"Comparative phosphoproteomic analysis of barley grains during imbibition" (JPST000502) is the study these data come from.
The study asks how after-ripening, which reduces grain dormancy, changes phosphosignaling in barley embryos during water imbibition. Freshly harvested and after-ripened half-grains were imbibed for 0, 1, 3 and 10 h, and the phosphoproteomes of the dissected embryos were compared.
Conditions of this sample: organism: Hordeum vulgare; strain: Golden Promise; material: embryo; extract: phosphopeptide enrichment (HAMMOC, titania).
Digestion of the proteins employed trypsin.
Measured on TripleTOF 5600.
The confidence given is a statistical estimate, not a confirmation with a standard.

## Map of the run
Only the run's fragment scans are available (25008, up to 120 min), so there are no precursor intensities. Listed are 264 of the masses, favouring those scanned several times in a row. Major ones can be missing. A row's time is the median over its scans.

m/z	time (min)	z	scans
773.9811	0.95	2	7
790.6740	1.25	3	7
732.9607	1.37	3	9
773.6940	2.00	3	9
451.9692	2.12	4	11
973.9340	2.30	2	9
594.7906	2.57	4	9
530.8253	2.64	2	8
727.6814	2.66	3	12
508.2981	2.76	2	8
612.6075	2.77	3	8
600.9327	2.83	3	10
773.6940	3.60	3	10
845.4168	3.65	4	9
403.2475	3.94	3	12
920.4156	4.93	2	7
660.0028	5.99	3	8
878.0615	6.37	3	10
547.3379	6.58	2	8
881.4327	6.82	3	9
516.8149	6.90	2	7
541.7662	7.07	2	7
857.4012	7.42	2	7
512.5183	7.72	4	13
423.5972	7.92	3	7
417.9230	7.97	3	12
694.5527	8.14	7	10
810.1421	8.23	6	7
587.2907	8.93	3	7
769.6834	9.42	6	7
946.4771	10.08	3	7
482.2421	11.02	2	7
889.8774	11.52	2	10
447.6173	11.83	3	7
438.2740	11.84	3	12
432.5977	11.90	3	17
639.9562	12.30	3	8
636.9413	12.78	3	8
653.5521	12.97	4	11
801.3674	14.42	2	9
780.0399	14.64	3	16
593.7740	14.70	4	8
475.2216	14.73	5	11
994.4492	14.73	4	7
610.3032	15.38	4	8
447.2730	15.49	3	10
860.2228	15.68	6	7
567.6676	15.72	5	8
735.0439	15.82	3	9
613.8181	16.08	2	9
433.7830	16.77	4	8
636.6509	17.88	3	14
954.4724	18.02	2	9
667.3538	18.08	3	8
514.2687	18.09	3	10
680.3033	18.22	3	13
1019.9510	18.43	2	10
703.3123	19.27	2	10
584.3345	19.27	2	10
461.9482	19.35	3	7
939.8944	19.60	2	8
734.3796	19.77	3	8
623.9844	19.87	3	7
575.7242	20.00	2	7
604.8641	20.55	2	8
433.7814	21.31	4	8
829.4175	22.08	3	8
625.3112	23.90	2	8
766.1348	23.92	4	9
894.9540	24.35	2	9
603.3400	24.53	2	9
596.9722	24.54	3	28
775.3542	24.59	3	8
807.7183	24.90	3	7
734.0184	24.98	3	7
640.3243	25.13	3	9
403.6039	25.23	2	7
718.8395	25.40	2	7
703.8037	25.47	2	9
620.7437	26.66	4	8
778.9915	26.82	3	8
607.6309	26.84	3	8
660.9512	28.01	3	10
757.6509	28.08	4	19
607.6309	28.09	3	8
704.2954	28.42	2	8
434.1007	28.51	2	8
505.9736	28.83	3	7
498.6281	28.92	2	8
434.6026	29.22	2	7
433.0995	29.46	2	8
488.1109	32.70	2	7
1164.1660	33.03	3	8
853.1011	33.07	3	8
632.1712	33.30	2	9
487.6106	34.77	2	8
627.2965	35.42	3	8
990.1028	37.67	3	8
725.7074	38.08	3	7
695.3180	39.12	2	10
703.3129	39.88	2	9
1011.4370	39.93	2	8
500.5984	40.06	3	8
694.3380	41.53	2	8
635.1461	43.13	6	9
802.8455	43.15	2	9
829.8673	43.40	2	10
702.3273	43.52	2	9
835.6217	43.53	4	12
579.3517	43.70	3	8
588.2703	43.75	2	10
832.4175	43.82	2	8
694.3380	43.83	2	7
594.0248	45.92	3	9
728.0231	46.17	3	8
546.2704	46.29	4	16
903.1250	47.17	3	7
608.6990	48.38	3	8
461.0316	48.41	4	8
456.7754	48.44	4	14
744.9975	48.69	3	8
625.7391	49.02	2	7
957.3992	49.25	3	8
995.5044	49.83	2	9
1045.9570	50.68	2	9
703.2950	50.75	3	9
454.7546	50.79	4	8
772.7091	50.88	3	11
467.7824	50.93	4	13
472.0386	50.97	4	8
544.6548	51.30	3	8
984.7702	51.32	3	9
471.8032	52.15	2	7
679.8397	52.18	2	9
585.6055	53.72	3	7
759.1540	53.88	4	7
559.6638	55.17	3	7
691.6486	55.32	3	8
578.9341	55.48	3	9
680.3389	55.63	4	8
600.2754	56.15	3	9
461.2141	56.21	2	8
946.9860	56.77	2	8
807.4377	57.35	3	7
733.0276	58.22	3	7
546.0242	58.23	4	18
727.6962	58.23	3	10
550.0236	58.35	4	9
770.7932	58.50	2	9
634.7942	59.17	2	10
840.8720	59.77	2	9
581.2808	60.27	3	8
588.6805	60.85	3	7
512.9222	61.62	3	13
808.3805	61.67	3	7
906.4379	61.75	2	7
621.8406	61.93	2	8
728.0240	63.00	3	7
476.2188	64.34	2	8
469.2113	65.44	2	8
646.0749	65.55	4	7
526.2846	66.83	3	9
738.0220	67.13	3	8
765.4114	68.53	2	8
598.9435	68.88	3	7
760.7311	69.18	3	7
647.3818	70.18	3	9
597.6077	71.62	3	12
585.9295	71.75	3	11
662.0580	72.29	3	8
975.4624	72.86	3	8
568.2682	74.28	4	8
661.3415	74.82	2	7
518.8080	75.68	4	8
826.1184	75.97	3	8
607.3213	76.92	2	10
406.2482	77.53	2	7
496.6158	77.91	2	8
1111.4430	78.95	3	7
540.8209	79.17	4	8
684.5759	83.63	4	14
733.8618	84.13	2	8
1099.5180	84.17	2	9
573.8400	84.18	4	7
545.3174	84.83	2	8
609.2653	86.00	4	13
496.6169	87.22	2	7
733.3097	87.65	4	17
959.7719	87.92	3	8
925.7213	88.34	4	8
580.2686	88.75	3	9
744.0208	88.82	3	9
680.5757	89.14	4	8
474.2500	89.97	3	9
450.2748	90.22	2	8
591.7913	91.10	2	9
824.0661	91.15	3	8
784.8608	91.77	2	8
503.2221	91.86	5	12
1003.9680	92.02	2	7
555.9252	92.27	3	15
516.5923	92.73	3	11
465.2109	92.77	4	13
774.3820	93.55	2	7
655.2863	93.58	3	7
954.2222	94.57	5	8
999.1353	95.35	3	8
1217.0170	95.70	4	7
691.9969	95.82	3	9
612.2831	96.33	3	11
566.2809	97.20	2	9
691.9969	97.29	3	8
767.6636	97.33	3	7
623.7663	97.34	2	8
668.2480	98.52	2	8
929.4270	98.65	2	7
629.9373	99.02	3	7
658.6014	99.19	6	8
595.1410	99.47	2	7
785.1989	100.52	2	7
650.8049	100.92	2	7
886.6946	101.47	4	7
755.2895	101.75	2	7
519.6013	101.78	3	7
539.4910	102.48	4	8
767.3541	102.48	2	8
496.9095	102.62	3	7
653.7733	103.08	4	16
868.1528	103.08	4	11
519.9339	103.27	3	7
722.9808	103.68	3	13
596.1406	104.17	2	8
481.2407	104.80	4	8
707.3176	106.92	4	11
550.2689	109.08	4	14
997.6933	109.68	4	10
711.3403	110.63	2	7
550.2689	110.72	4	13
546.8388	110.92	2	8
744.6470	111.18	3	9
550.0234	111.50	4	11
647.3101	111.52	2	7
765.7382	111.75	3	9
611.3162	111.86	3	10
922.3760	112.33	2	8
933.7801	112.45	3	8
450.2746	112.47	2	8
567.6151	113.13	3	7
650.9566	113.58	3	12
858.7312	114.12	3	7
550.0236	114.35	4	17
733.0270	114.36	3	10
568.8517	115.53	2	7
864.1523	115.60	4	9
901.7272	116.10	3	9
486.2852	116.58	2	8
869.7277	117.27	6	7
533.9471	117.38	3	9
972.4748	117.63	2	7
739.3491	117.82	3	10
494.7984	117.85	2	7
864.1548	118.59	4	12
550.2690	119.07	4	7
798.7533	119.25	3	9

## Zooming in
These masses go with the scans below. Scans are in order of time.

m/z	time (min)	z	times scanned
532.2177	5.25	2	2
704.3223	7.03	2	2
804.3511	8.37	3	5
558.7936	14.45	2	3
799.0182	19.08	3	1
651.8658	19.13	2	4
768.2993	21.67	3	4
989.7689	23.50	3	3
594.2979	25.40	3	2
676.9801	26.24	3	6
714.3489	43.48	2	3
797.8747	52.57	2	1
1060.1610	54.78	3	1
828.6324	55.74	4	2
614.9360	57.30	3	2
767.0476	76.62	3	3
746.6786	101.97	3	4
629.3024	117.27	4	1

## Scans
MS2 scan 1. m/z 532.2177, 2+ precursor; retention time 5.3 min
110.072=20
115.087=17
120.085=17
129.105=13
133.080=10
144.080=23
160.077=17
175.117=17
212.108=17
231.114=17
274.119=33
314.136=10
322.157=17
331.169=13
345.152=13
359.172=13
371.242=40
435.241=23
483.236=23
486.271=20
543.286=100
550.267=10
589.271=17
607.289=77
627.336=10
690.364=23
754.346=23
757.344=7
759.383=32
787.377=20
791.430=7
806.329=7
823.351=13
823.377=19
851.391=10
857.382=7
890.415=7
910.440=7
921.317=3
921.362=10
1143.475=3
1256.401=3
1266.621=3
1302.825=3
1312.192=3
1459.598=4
Top candidate: AAS[Phospho]FGDLM[Oxidation]R - 0.99
Explained peaks:
y1 175.117
y2 322.157
y3 435.241
y4 550.267
y5 607.289
y6 754.346
y7 921.362
y3-CH4SO 371.242
y4-CH4SO 486.271
y5-CH4SO 543.286
y5-H2O 589.271
y6-CH4SO 690.364
y7-H3PO4 823.377
b4-H3PO4 359.172
a2 115.087
parent-H3PO4^2 483.236

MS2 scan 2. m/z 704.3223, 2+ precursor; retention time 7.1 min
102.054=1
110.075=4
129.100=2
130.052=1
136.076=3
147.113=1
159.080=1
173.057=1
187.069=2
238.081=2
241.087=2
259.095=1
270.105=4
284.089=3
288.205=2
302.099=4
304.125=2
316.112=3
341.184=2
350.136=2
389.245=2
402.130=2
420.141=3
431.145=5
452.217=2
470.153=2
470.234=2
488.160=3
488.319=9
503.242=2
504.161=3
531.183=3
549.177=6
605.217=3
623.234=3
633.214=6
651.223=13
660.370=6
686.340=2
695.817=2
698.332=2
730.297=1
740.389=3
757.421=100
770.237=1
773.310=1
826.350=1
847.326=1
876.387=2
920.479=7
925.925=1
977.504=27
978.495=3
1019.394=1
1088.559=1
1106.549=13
Top candidate: DGEEGYPGDVTIR - 0.99
Explained peaks:
y2 288.205
y3 389.245
y4 488.319
y6 660.370
y7 757.421
y8 920.479
y9 977.504
y10 1106.549
b2 173.057
b3 302.099
b4 431.145
b5 488.160
b6 651.223
b10 1019.394
y7-NH3 740.389
y10-H2O 1088.559
b3-H2O 284.089
b5-H2O 470.153
b6-H2O 633.214
a6 623.234
parent-NH3^2 695.817
internal-GEE 316.112
internal-EGY 350.136
imm E 102.054
imm Y 136.076

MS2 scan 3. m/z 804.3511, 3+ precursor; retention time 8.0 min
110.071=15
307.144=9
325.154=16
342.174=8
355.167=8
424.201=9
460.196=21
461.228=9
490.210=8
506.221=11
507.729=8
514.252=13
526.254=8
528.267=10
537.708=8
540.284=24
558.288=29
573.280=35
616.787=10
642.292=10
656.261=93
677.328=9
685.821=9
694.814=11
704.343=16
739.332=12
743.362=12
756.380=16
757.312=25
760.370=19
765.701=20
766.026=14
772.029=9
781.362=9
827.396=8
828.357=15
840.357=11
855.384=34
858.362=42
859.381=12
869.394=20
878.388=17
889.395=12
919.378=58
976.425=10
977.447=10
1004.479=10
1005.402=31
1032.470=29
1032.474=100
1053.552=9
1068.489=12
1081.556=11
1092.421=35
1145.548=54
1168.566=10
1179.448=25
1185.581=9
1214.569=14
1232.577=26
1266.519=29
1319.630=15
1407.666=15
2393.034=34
Top candidate: M[Oxidation]EEERVELLSSSM[Oxidation]TTPTS[Phospho]SGK - 0.45 / M[Oxidation]EEERVELLSSSM[Oxidation]TTPTSS[Phospho]GK - 0.45 / M[Oxidation]EEERVELLSSSM[Oxidation]TTPT[Phospho]SSGK - 0.10
Explained peaks (first sequence):
y6 656.261
y7 757.312
y8 858.362
y9 1005.402
y10 1092.421
y11 1179.448
b7 919.378
b7^2 460.196
b8 1032.470
b9 1145.548
b9^2 573.280
b10 1232.577
b10^2 616.787
b11 1319.630
b15^2 878.388
b17^2 977.447
y5-H3PO4 461.228
y6-H3PO4 558.288
y8-H3PO4 760.370
y8-H2O 840.357
y10-H2O^2 537.708
b7-CH4SO 855.384
b8-H2O^2 507.729
b9-CH4SO 1081.556
b10-H2O 1214.569
b12-H2O^2 694.814
b15-H2O^2 869.394

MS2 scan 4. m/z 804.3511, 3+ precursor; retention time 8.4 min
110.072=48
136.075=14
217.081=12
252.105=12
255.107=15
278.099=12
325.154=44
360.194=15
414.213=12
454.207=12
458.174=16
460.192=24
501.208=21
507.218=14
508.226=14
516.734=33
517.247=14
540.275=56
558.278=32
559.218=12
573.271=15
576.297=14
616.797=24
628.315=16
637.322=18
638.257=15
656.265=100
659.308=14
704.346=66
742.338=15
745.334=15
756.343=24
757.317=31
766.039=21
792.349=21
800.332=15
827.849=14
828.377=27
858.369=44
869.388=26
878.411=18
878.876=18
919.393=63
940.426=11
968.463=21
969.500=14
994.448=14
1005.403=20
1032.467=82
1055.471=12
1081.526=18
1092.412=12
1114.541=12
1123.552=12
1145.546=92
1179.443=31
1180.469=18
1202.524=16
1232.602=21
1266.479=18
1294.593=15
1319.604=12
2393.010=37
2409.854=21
Top candidate: M[Oxidation]EEERVELLSSSM[Oxidation]TTPTSS[Phospho]GK - 0.55 / M[Oxidation]EEERVELLSSSM[Oxidation]TTPTS[Phospho]SGK - 0.40
Explained peaks (first sequence):
y4 458.174
y5 559.218
y6 656.265
y7 757.317
y8 858.369
y9 1005.403
y10 1092.412
y11 1179.443
y12 1266.479
b7 919.393
b7^2 460.192
b8 1032.467
b8^2 516.734
b9 1145.546
b9^2 573.271
b10 1232.602
b10^2 616.797
b11 1319.604
y4-H3PO4 360.194
y6-H3PO4 558.278
y6-H2O 638.257
y9-H3PO4^2 454.207
y10-H3PO4 994.448
b8-CH4SO 968.463
b8-NH3^2 508.226
b15-H2O^2 869.388
b19-H3PO4^2 1055.471

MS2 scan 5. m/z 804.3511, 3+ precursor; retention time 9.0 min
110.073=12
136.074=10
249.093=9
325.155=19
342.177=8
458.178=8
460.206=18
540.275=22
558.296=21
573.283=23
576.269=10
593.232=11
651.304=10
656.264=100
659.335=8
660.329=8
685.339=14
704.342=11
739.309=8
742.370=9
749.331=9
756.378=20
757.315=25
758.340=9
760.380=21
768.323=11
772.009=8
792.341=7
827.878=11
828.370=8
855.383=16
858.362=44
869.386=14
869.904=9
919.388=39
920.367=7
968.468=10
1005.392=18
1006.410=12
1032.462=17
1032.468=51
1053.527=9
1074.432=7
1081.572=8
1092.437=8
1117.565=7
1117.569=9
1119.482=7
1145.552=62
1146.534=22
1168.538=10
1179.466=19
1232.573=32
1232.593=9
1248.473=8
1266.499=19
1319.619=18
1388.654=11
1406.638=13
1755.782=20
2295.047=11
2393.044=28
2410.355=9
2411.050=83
Top candidate: M[Oxidation]EEERVELLSSSM[Oxidation]TTPTS[Phospho]SGK - 0.40 / M[Oxidation]EEERVELLSSSM[Oxidation]TTPTSS[Phospho]GK - 0.40 / M[Oxidation]EEERVELLSSSM[Oxidation]TTPT[Phospho]SSGK - 0.10
Explained peaks (first sequence):
y6 656.264
y7 757.315
y8 858.362
y9 1005.392
y10 1092.437
y11 1179.466
y12 1266.499
b7 919.388
b8 1032.468
b9 1145.552
b9^2 573.283
b10 1232.573
b11 1319.619
b12 1406.638
b14^2 827.878
b15 1755.782
y6-H3PO4 558.296
y7-H3PO4 659.335
y7-H2O 739.309
y8-H3PO4 760.380
y10-H2O 1074.432
y12-H3PO4 1168.538
y12-H2O 1248.473
b7-CH4SO 855.383
b8-CH4SO 968.468
b11-H2O^2 651.304
b12-H2O 1388.654
b15-H2O^2 869.386
a2 249.093
a9 1117.565
parent 2411.050

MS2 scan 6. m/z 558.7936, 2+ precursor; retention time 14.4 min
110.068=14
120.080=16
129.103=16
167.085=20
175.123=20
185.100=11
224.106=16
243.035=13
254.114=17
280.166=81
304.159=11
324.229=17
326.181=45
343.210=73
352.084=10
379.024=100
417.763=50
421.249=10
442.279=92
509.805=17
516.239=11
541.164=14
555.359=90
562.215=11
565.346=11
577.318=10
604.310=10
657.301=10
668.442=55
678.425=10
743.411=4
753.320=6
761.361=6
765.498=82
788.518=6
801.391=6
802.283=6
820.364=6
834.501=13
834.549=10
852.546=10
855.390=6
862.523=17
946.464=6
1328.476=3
Top candidate: SPS[Phospho]PLLVPAR - 0.75 / S[Phospho]PSPLLVPAR - 0.20
Explained peaks (first sequence):
y3 343.210
y4 442.279
y5 555.359
y6 668.442
y7 765.498
b3 352.084
y3-NH3 326.181
y8-H3PO4^2 417.763
b3-H3PO4 254.114
b6-H2O 657.301
parent-H3PO4^2 509.805
internal-PLL 324.229

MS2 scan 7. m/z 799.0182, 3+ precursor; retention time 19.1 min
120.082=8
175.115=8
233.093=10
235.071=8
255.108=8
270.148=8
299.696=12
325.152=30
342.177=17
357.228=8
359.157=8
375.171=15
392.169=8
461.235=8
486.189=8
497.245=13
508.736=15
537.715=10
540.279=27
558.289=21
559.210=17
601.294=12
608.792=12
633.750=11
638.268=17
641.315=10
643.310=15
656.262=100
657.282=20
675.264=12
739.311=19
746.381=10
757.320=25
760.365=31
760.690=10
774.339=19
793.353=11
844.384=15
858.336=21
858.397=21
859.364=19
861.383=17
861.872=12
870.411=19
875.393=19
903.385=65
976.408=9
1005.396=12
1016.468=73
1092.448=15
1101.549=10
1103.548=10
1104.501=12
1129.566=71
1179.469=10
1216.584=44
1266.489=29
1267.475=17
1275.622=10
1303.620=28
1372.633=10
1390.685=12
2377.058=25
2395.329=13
Top candidate: MEEERVELLSSSM[Oxidation]TTPTSS[Phospho]GK - 0.45 / MEEERVELLSSSM[Oxidation]TTPTS[Phospho]SGK - 0.35 / MEEERVELLSSSM[Oxidation]TTPT[Phospho]SSGK - 0.15
Explained peaks (first sequence):
y5 559.210
y6 656.262
y7 757.320
y9 1005.396
y10 1092.448
y11 1179.469
y12 1266.489
y12^2 633.750
b5 675.264
b6 774.339
b7 903.385
b8 1016.468
b8^2 508.736
b9 1129.566
b10 1216.584
b10^2 608.792
b11 1303.620
b15^2 870.411
y5-H3PO4 461.235
y6-H3PO4 558.289
y7-H2O 739.311
y10-H2O^2 537.715
y13-H3PO4^2 641.315
b11-H2O^2 643.310
b12-H2O 1372.633
b15-H2O^2 861.383
b15-NH3^2 861.872
a2 233.093
a7 875.393
a11 1275.622
parent-NH3^3 793.353

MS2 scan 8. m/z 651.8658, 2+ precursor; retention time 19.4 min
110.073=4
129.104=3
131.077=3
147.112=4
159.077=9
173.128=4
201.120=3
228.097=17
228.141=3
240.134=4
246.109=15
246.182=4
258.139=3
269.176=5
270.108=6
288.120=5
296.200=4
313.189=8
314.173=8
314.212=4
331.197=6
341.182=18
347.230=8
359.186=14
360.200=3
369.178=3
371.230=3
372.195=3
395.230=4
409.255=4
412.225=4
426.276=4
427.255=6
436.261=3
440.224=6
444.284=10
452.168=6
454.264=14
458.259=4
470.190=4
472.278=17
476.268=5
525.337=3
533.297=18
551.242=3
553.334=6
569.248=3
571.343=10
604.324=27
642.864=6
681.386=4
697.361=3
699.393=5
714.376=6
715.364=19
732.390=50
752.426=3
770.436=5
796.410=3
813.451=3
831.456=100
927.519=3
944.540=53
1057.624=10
Top candidate: TGSLLVQAGETVK - 0.99
Explained peaks:
y1 147.112
y2 246.182
y3 347.230
y4 476.268
y5 533.297
y6 604.324
y7 732.390
y8 831.456
y9 944.540
y10 1057.624
b2 159.077
b3 246.109
b4 359.186
b5 472.278
b6 571.343
b7 699.393
b8 770.436
y1-H2O 129.104
y4-H2O 458.259
y7-H2O 714.376
y7-NH3 715.364
y8-H2O 813.451
y9-NH3 927.519
b3-H2O 228.097
b4-H2O 341.182
b5-H2O 454.264
b6-H2O 553.334
b7-H2O 681.386
b8-H2O 752.426
a4 331.197
a5 444.284
parent-H2O^2 642.864
internal-GET-H2O 270.108
internal-GET 288.120
internal-GSLL 371.230

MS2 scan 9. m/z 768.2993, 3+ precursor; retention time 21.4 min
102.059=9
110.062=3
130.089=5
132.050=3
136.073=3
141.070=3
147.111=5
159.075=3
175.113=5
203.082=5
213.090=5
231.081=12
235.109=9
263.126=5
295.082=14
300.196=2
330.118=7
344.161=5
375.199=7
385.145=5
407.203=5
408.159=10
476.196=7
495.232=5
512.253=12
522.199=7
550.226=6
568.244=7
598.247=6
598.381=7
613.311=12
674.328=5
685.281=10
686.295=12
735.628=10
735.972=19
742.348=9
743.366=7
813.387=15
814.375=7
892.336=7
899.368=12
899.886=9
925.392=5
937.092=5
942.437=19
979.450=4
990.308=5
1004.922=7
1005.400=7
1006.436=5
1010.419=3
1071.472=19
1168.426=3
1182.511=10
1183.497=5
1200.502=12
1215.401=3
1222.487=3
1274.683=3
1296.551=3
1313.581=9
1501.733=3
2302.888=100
Top candidate: M[Oxidation]M[Oxidation]LNS[Phospho]DGELEEEAETHAER - 0.99
Explained peaks:
y3 375.199
y4 512.253
y5 613.311
y6 742.348
y7 813.387
y7^2 407.203
y8 942.437
y9 1071.472
y10 1200.502
y11 1313.581
y17^2 1004.922
b2 295.082
b3 408.159
b4 522.199
b8 990.308
y4-NH3 495.232
y8-NH3 925.392
y10-H2O 1182.511
y10-NH3 1183.497
y11-NH3 1296.551
y16-H3PO4^2 899.368
b2-CH4SO 231.081
b9-H3PO4 1005.400
b10-CH4SO 1168.426
b10-NH3 1215.401
parent-H3PO4^3 735.628
parent 2302.888

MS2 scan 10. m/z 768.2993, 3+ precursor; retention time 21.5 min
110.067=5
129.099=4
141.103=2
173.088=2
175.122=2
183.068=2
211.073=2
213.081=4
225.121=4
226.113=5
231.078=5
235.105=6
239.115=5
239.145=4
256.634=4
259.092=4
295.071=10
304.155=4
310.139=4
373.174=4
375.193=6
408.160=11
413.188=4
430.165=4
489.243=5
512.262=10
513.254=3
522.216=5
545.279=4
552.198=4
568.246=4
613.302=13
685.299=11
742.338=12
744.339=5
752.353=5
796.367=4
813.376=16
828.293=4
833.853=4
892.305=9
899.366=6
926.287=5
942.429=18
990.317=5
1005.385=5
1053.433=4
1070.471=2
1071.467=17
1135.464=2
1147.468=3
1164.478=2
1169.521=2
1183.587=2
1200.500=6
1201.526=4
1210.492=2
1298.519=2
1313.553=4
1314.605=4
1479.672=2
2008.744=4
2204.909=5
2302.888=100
Same precursor as scan 9 and at about the same time. Shared peaks include that scan's y3, y4, y5, y6, y7, y8, y9 and y10.
Top candidate: M[Oxidation]M[Oxidation]LNS[Phospho]DGELEEEAETHAER - 0.99
Explained peaks:
y1 175.122
y2 304.155
y3 375.193
y4 512.262
y4^2 256.634
y5 613.302
y6 742.338
y7 813.376
y8 942.429
y9 1071.467
y10 1200.500
b2 295.071
b3 408.160
y7-NH3 796.367
y9-H2O 1053.433
y16-H3PO4^2 899.366
b2-CH4SO 231.078
b8-H3PO4 892.305
b8-CH4SO 926.287
b9-H3PO4 1005.385

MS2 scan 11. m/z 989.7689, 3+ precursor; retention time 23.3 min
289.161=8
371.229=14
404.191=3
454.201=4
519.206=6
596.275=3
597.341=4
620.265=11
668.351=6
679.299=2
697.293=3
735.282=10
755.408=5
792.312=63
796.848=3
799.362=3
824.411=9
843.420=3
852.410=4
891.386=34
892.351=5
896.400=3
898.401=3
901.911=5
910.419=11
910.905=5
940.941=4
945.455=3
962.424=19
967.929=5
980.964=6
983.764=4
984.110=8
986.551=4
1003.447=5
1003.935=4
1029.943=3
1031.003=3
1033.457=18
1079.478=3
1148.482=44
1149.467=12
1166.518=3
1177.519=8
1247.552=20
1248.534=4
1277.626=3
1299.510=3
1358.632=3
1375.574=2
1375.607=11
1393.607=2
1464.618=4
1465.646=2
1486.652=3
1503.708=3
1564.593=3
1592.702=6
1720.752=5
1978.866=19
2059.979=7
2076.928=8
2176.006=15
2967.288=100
Top candidate: KIEPEASS[Phospho]PSASEAQQVDAAVGDTDDNR - 0.90 / KIEPEASSPS[Phospho]ASEAQQVDAAVGDTDDNR - 0.05 / KIEPEAS[Phospho]SPSASEAQQVDAAVGDTDDNR - 0.05
Explained peaks (first sequence):
y2 289.161
y3 404.191
y4 519.206
y5 620.265
y6 735.282
y7 792.312
y8 891.386
y9 962.424
y10 1033.457
y11 1148.482
y12 1247.552
y13 1375.607
b3 371.229
b6 668.351
b7 755.408
b11 1177.519
b13 1393.607
b13^2 697.293
b14 1464.618
b15 1592.702
b15^2 796.848
b16 1720.752
b17^2 910.419
b18^2 967.929
b19^2 1003.447
b20 2076.928
b21 2176.006
y13-H2O^2 679.299
y14-NH3 1486.652
b8-H3PO4 824.411
b13-H2O 1375.574
b17-NH3^2 901.911
b20-H2O^2 1029.943
b21-H2O^2 1079.478
parent-H2O^3 983.764
parent-NH3^3 984.110
parent 2967.288

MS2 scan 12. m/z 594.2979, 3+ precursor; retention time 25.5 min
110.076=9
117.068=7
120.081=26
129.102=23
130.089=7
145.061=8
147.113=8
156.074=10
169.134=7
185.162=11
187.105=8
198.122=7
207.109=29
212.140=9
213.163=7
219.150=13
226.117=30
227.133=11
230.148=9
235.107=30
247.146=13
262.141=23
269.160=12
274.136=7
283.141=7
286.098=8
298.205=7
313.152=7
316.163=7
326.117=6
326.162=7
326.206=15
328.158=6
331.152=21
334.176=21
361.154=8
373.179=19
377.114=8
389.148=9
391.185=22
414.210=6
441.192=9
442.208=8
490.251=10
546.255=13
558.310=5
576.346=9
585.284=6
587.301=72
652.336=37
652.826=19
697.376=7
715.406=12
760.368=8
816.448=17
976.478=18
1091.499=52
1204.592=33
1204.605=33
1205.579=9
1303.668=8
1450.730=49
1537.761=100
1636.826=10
Top candidate: GSVSFVIDC[Carbamidomethyl]TKPVEDK - 0.99
Explained peaks:
y1 147.113
y2 262.141
y3 391.185
y4 490.251
y5 587.301
y6 715.406
y7 816.448
y8 976.478
y9 1091.499
y9^2 546.255
y10 1204.592
y11 1303.668
y11^2 652.336
y12 1450.730
y13 1537.761
y14 1636.826
b2 145.061
b14^2 760.368
y1-H2O 129.102
y3-H2O 373.179
b3-H2O 226.117
b4-H2O 313.152
internal-FV-CO 219.150
internal-SF 235.107
internal-FV 247.146
internal-VSF 334.176
internal-DC[Carbamidomethyl]T 377.114
internal-IDC[Carbamidomethyl] 389.148
imm F 120.081

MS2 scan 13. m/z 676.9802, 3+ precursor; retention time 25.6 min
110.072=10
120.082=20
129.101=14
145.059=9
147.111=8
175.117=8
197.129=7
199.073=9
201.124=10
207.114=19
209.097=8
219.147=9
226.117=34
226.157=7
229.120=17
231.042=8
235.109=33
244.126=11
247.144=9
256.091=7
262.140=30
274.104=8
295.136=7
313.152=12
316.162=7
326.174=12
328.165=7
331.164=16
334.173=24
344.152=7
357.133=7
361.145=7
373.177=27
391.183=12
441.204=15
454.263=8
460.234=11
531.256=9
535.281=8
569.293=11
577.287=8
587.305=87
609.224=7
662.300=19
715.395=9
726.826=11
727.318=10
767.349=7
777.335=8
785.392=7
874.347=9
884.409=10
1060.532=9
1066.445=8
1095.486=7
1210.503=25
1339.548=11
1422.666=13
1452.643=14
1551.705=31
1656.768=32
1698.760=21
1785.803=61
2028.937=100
Against scan 12, this peptide measures about 248.05 Da heavier. Shared peaks include scan 12's b2, y1, y2, y3, y5 and y6. Moved by the same mass, divided by the ion's charge: that scan's b14^2 to 884.409, y9 to 1339.548, y10 to 1452.643, y11 to 1551.705, y12 to 1698.760.
Top candidate: GSVSFVIDC[Glutathione]TKPVEDK - 0.80
Explained peaks:
y1 147.111
y2 262.140
y3 391.183
y5 587.305
y6 715.395
y9 1339.548
y10 1452.643
y10^2 726.826
y11 1551.705
y12 1698.760
y13 1785.803
b2 145.059
b3 244.126
b4 331.164
b6 577.287
b14^2 884.409
y1-H2O 129.101
y3-H2O 373.177
y5-H2O 569.293
y11-H2O^2 767.349
b3-H2O 226.117
b4-H2O 313.152
parent 2028.937
internal-PV 197.129
internal-ID-CO 201.124
internal-SF-CO 207.114
internal-FV-CO 219.147
internal-KP 226.157
internal-ID 229.120
internal-SF 235.109
internal-FV 247.144
internal-VSF 334.173
internal-KPVE 454.263
imm F 120.082

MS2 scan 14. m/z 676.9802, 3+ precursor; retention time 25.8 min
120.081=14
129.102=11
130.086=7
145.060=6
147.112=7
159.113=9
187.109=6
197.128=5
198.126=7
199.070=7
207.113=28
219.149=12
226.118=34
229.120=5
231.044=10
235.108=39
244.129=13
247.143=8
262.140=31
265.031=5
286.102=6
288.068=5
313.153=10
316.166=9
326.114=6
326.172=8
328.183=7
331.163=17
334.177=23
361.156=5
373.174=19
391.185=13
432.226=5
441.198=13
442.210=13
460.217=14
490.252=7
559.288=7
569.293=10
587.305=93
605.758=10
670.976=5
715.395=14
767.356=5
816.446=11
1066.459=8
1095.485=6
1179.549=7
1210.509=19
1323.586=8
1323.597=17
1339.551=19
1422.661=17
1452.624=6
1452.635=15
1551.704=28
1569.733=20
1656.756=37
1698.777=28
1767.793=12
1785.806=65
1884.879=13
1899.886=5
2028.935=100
Against scan 12, the neutral mass is about 248.05 Da heavier. Shared peaks include scan 12's b2, y1, y2, y3, y4, y5, y6 and y7. Shifted by that mass: that scan's y9 to 1339.551, y10 to 1452.635, y11 to 1551.704, y12 to 1698.777, y13 to 1785.806.
Top candidate: GSVSFVIDC[Glutathione]TKPVEDK - 0.90
Explained peaks:
y1 147.112
y2 262.140
y3 391.185
y4 490.252
y5 587.305
y6 715.395
y7 816.446
y9 1339.551
y10 1452.635
y11 1551.704
y12 1698.777
y13 1785.806
y14 1884.879
b2 145.060
b3 244.129
b4 331.163
b14 1767.793
y1-H2O 129.102
y1-NH3 130.086
y3-H2O 373.174
y5-H2O 569.293
y11-H2O^2 767.356
b3-H2O 226.118
b4-H2O 313.153
b5-H2O 460.217
b6-H2O 559.288
parent-H2O^3 670.976
parent 2028.935
internal-SV-CO 159.113
internal-SV 187.109
internal-PV 197.128
internal-SF-CO 207.113
internal-FV-CO 219.149
internal-ID 229.120
internal-SF 235.108
internal-FV 247.143
internal-VSF-H2O 316.166
internal-PVE 326.172
internal-VSF 334.177
internal-PVED 441.198
imm F 120.081

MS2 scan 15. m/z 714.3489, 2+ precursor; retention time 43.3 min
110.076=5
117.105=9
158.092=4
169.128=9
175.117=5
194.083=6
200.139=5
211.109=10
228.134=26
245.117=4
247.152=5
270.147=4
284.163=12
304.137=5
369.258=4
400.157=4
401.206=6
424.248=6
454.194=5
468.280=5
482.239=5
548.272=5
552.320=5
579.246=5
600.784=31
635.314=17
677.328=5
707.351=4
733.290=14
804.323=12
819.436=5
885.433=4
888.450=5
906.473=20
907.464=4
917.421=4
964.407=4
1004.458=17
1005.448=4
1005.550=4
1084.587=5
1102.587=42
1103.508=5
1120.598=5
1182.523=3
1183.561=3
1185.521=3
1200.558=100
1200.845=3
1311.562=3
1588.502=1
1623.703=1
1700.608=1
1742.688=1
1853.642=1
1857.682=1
Top candidate: VQPVSLASFNS[Phospho]AK - 0.98
Explained peaks:
y6 733.290
y7 804.323
y8 917.421
y10 1103.508
y11 1200.558
y11^2 600.784
b2 228.134
b4 424.248
y5-H3PO4 548.272
y6-H3PO4 635.314
y8-H3PO4 819.436
y9-H3PO4 906.473
y11-H3PO4 1102.587
b2-NH3 211.109
a2 200.139
internal-PVSLA 468.280

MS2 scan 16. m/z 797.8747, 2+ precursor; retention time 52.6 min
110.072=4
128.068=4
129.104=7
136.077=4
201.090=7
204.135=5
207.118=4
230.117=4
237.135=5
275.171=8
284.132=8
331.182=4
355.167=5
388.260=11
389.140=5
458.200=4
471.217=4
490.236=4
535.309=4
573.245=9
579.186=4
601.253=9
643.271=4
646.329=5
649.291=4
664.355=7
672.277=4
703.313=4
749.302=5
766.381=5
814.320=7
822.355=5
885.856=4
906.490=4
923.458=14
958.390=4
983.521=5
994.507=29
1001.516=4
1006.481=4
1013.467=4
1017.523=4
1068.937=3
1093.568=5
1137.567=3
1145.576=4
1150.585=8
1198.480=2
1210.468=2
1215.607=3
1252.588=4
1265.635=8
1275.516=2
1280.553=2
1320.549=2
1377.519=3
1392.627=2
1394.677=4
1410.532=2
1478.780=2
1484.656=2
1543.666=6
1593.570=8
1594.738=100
Top candidate: AEEDGVAC[Carbamidomethyl]VEFIAGK - 0.95 / AEEDGVAC[Carbamidomethyl]VEFLAGK - 0.05
Explained peaks (first sequence):
y2 204.135
y3 275.171
y4 388.260
y6 664.355
y8 923.458
y9 994.507
y10 1093.568
y11 1150.585
y12 1265.635
y13 1394.677
b2 201.090
b6 601.253
b7 672.277
y1-H2O 129.104
parent 1594.738

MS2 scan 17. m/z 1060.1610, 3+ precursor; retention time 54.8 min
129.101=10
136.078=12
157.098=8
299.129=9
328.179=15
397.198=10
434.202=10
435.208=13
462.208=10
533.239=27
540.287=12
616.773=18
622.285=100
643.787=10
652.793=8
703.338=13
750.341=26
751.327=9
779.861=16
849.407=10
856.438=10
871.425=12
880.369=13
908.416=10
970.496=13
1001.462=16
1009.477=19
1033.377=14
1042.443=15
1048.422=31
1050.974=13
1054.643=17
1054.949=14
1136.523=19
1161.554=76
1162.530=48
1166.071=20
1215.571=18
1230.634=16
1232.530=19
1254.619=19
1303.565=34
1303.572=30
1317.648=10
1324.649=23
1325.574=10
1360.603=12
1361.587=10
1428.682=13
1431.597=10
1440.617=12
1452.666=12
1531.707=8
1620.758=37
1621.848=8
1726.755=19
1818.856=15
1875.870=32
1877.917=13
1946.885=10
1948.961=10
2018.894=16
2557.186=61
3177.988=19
Top candidate: GGGRS[Phospho]PDNQVLAAGPTPAGAYPSGAVQPSGGYAA - 0.90
Explained peaks:
y7 622.285
y8 750.341
y9 849.407
y13 1161.554
y16 1452.666
y18 1620.758
y20 1818.856
y21 1875.870
b4 328.179
b10 1048.422
b12 1232.530
b12^2 616.773
b13 1303.572
b14 1360.603
b16^2 779.861
b21^2 1009.477
b27 2557.186
b5-H3PO4 397.198
b13-NH3^2 643.787
b15-NH3 1440.617
b26-H3PO4^2 1166.071
internal-PSGGYA 533.239
imm Y 136.078

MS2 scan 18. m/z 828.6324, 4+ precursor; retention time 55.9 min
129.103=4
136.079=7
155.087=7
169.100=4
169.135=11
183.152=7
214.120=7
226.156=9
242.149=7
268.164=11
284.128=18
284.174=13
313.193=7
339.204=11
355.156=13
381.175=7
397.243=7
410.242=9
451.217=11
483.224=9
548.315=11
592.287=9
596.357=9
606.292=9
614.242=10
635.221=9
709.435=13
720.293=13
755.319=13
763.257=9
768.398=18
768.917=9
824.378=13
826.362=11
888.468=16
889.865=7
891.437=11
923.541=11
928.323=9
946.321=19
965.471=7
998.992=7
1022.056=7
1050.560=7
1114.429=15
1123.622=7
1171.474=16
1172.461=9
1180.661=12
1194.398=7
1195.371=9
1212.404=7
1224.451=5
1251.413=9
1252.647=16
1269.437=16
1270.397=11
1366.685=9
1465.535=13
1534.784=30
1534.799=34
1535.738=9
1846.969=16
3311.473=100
Top candidate: EHHDDEGGS[Phospho]PAGPVAAAVPADAGAEVDLAQLHK - 0.90
Explained peaks:
y2 284.174
y5 596.357
y6 709.435
y8 923.541
y10 1123.622
y13 1366.685
y15 1534.784
y18^2 888.468
y19 1846.969
y21^2 1022.056
y22^2 1050.560
b6 763.257
b11 1212.404
b12 1269.437
b12^2 635.221
b14 1465.535
y1-H2O 129.103
b9-H3PO4 946.321
b11-H3PO4 1114.429
b11-H2O 1194.398
b12-H2O 1251.413
b16-H3PO4^2 755.319
parent-NH3^4 824.378
internal-AAA 214.120
internal-VAA 242.149
internal-PAD 284.128
internal-PVAA 339.204
internal-PVAAA 410.242
internal-PADAGA 483.224

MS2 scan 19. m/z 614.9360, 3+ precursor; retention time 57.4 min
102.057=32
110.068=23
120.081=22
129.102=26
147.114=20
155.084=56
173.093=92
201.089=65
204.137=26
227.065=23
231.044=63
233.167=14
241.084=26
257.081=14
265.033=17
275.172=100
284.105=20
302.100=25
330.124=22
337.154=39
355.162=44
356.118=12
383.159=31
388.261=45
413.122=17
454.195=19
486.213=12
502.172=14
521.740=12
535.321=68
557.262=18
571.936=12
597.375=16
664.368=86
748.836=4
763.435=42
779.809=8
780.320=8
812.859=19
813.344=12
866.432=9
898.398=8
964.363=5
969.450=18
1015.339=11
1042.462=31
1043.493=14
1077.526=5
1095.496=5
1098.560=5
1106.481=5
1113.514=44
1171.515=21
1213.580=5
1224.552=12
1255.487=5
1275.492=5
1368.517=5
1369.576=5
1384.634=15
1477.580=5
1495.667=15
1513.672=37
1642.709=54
Relative to scan 16, the neutral mass is about 248.05 Da heavier. Recurring here: scan 16's b2, y2, y3, y4 and y6. Shifted by that mass: that scan's y8 to 1171.515, y12 to 1513.672, y13 to 1642.709.
Top candidate: AEEDGVAC[Glutathione]VEFIAGK - 0.90
Explained peaks:
y1 147.114
y2 204.137
y3 275.172
y4 388.261
y5 535.321
y6 664.368
y7 763.435
y8 1171.515
y12 1513.672
y13 1642.709
b2 201.089
b3 330.124
b5 502.172
y1-H2O 129.102
y9-H2O 1224.552
y12-H2O 1495.667
y12-NH3^2 748.836
y13-H2O^2 812.859
y13-NH3^2 813.344
a2 173.093
internal-EDG 302.100
imm E 102.057
imm F 120.081

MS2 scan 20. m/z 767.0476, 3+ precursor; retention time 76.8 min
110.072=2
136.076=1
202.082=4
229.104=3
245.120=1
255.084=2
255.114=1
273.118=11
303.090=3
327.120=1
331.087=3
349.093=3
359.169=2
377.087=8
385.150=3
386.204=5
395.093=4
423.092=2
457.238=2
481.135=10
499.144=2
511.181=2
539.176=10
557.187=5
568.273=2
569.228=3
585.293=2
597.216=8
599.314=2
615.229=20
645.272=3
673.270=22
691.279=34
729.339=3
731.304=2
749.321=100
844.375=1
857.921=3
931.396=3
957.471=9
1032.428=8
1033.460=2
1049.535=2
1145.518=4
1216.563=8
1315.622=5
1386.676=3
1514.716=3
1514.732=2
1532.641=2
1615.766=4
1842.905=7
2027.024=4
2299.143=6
Top candidate: NSALAGAVTGAAVALTSDNSSHER - 0.99
Explained peaks:
y6 729.339
y8 931.396
y9 1032.428
y10 1145.518
y11 1216.563
y12 1315.622
y13 1386.676
y15 1514.716
y16 1615.766
y17^2 857.921
y19 1842.905
y20^2 957.471
y21 2027.024
y22^2 1049.535
b2 202.082
b3 273.118
b4 386.204
b5 457.238
b7 585.293
b3-H2O 255.114
b7-NH3 568.273
a3 245.120
imm H 110.072

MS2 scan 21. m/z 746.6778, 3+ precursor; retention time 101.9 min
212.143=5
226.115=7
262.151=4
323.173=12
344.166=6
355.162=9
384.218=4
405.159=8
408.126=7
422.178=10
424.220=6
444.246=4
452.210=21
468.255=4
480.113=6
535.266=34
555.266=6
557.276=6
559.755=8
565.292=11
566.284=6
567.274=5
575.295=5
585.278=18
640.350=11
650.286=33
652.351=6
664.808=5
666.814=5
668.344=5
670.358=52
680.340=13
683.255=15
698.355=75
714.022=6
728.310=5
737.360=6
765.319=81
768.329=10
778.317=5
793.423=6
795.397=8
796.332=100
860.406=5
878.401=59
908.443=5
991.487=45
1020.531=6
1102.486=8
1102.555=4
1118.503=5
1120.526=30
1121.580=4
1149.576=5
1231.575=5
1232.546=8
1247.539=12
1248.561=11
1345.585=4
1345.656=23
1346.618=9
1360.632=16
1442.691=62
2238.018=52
Top candidate: SSS[Phospho]RGQLPPQELLDDLC[Carbamidomethyl]SR - 0.40 / SS[Phospho]SRGQLPPQELLDDLC[Carbamidomethyl]SR - 0.40 / S[Phospho]SSRGQLPPQELLDDLC[Carbamidomethyl]SR - 0.20
Explained peaks (first sequence):
y2 262.151
y3 422.178
y4 535.266
y5 650.286
y6 765.319
y7 878.401
y8 991.487
y9 1120.526
y11 1345.656
y12 1442.691
b6 683.255
b7 796.332
b10 1118.503
b10^2 559.755
b11 1247.539
b12 1360.632
b13^2 737.360
y3-NH3 405.159
y7-H2O 860.406
y10-NH3 1231.575
y11-NH3^2 664.808
b6-H3PO4 585.278
b7-H3PO4 698.355
b7-H2O 778.317
b8-H3PO4 795.397
b10-H3PO4 1020.531
b11-H3PO4 1149.576
b11-H3PO4^2 575.295
parent-H3PO4^3 714.022
parent 2238.018
internal-PPQ 323.173
internal-PQE 355.162
internal-PPQE 452.210

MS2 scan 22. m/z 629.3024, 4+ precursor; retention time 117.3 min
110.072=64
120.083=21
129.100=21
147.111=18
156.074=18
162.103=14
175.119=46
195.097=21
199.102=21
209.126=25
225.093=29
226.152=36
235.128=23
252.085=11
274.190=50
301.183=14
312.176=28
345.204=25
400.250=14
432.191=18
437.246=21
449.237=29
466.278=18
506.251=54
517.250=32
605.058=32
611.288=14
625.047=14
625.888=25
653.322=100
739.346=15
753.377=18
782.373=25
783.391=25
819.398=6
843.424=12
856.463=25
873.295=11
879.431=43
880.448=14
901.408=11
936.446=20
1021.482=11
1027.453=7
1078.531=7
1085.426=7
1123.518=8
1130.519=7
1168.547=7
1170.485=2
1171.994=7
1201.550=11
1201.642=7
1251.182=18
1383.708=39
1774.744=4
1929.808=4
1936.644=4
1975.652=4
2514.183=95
Top candidate: KPHSIVGHPDFVS[Phospho]PGPEFGHHR - 0.90 / KPHS[Phospho]IVGHPDFVSPGPEFGHHR - 0.10
Explained peaks (first sequence):
y1 175.119
y2 312.176
y3 449.237
y4 506.251
y5 653.322
y6 782.373
y7 879.431
y8 936.446
y9^2 517.250
b2 226.152
b8 856.463
b2-NH3 209.126
b3-H2O 345.204
b13-H3PO4 1383.708
parent-NH3^4 625.047
parent 2514.183
internal-HSIV 437.246
imm H 110.072
imm F 120.083

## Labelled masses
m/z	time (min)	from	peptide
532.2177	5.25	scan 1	AAS[Phospho]FGDLM[Oxidation]R
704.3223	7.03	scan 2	DGEEGYPGDVTIR
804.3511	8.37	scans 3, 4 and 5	M[Oxidation]EEERVELLSSSM[Oxidation]TTPTSS[Phospho]GK (site uncertain)
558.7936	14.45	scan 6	SPS[Phospho]PLLVPAR (site uncertain)
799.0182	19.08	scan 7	MEEERVELLSSSM[Oxidation]TTPTSS[Phospho]GK (site uncertain)
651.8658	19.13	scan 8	TGSLLVQAGETVK
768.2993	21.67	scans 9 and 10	M[Oxidation]M[Oxidation]LNS[Phospho]DGELEEEAETHAER
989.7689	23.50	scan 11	KIEPEASS[Phospho]PSASEAQQVDAAVGDTDDNR (site uncertain)
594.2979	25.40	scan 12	GSVSFVIDC[Carbamidomethyl]TKPVEDK
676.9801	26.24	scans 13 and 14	GSVSFVIDC[Glutathione]TKPVEDK
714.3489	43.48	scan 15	VQPVSLASFNS[Phospho]AK
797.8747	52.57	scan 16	AEEDGVAC[Carbamidomethyl]VEFIAGK
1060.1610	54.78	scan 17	GGGRS[Phospho]PDNQVLAAGPTPAGAYPSGAVQPSGGYAA
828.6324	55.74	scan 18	EHHDDEGGS[Phospho]PAGPVAAAVPADAGAEVDLAQLHK
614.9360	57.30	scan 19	AEEDGVAC[Glutathione]VEFIAGK
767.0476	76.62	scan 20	NSALAGAVTGAAVALTSDNSSHER
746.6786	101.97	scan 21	SSS[Phospho]RGQLPPQELLDDLC[Carbamidomethyl]SR (site uncertain)
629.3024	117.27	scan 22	KPHSIVGHPDFVS[Phospho]PGPEFGHHR (site uncertain)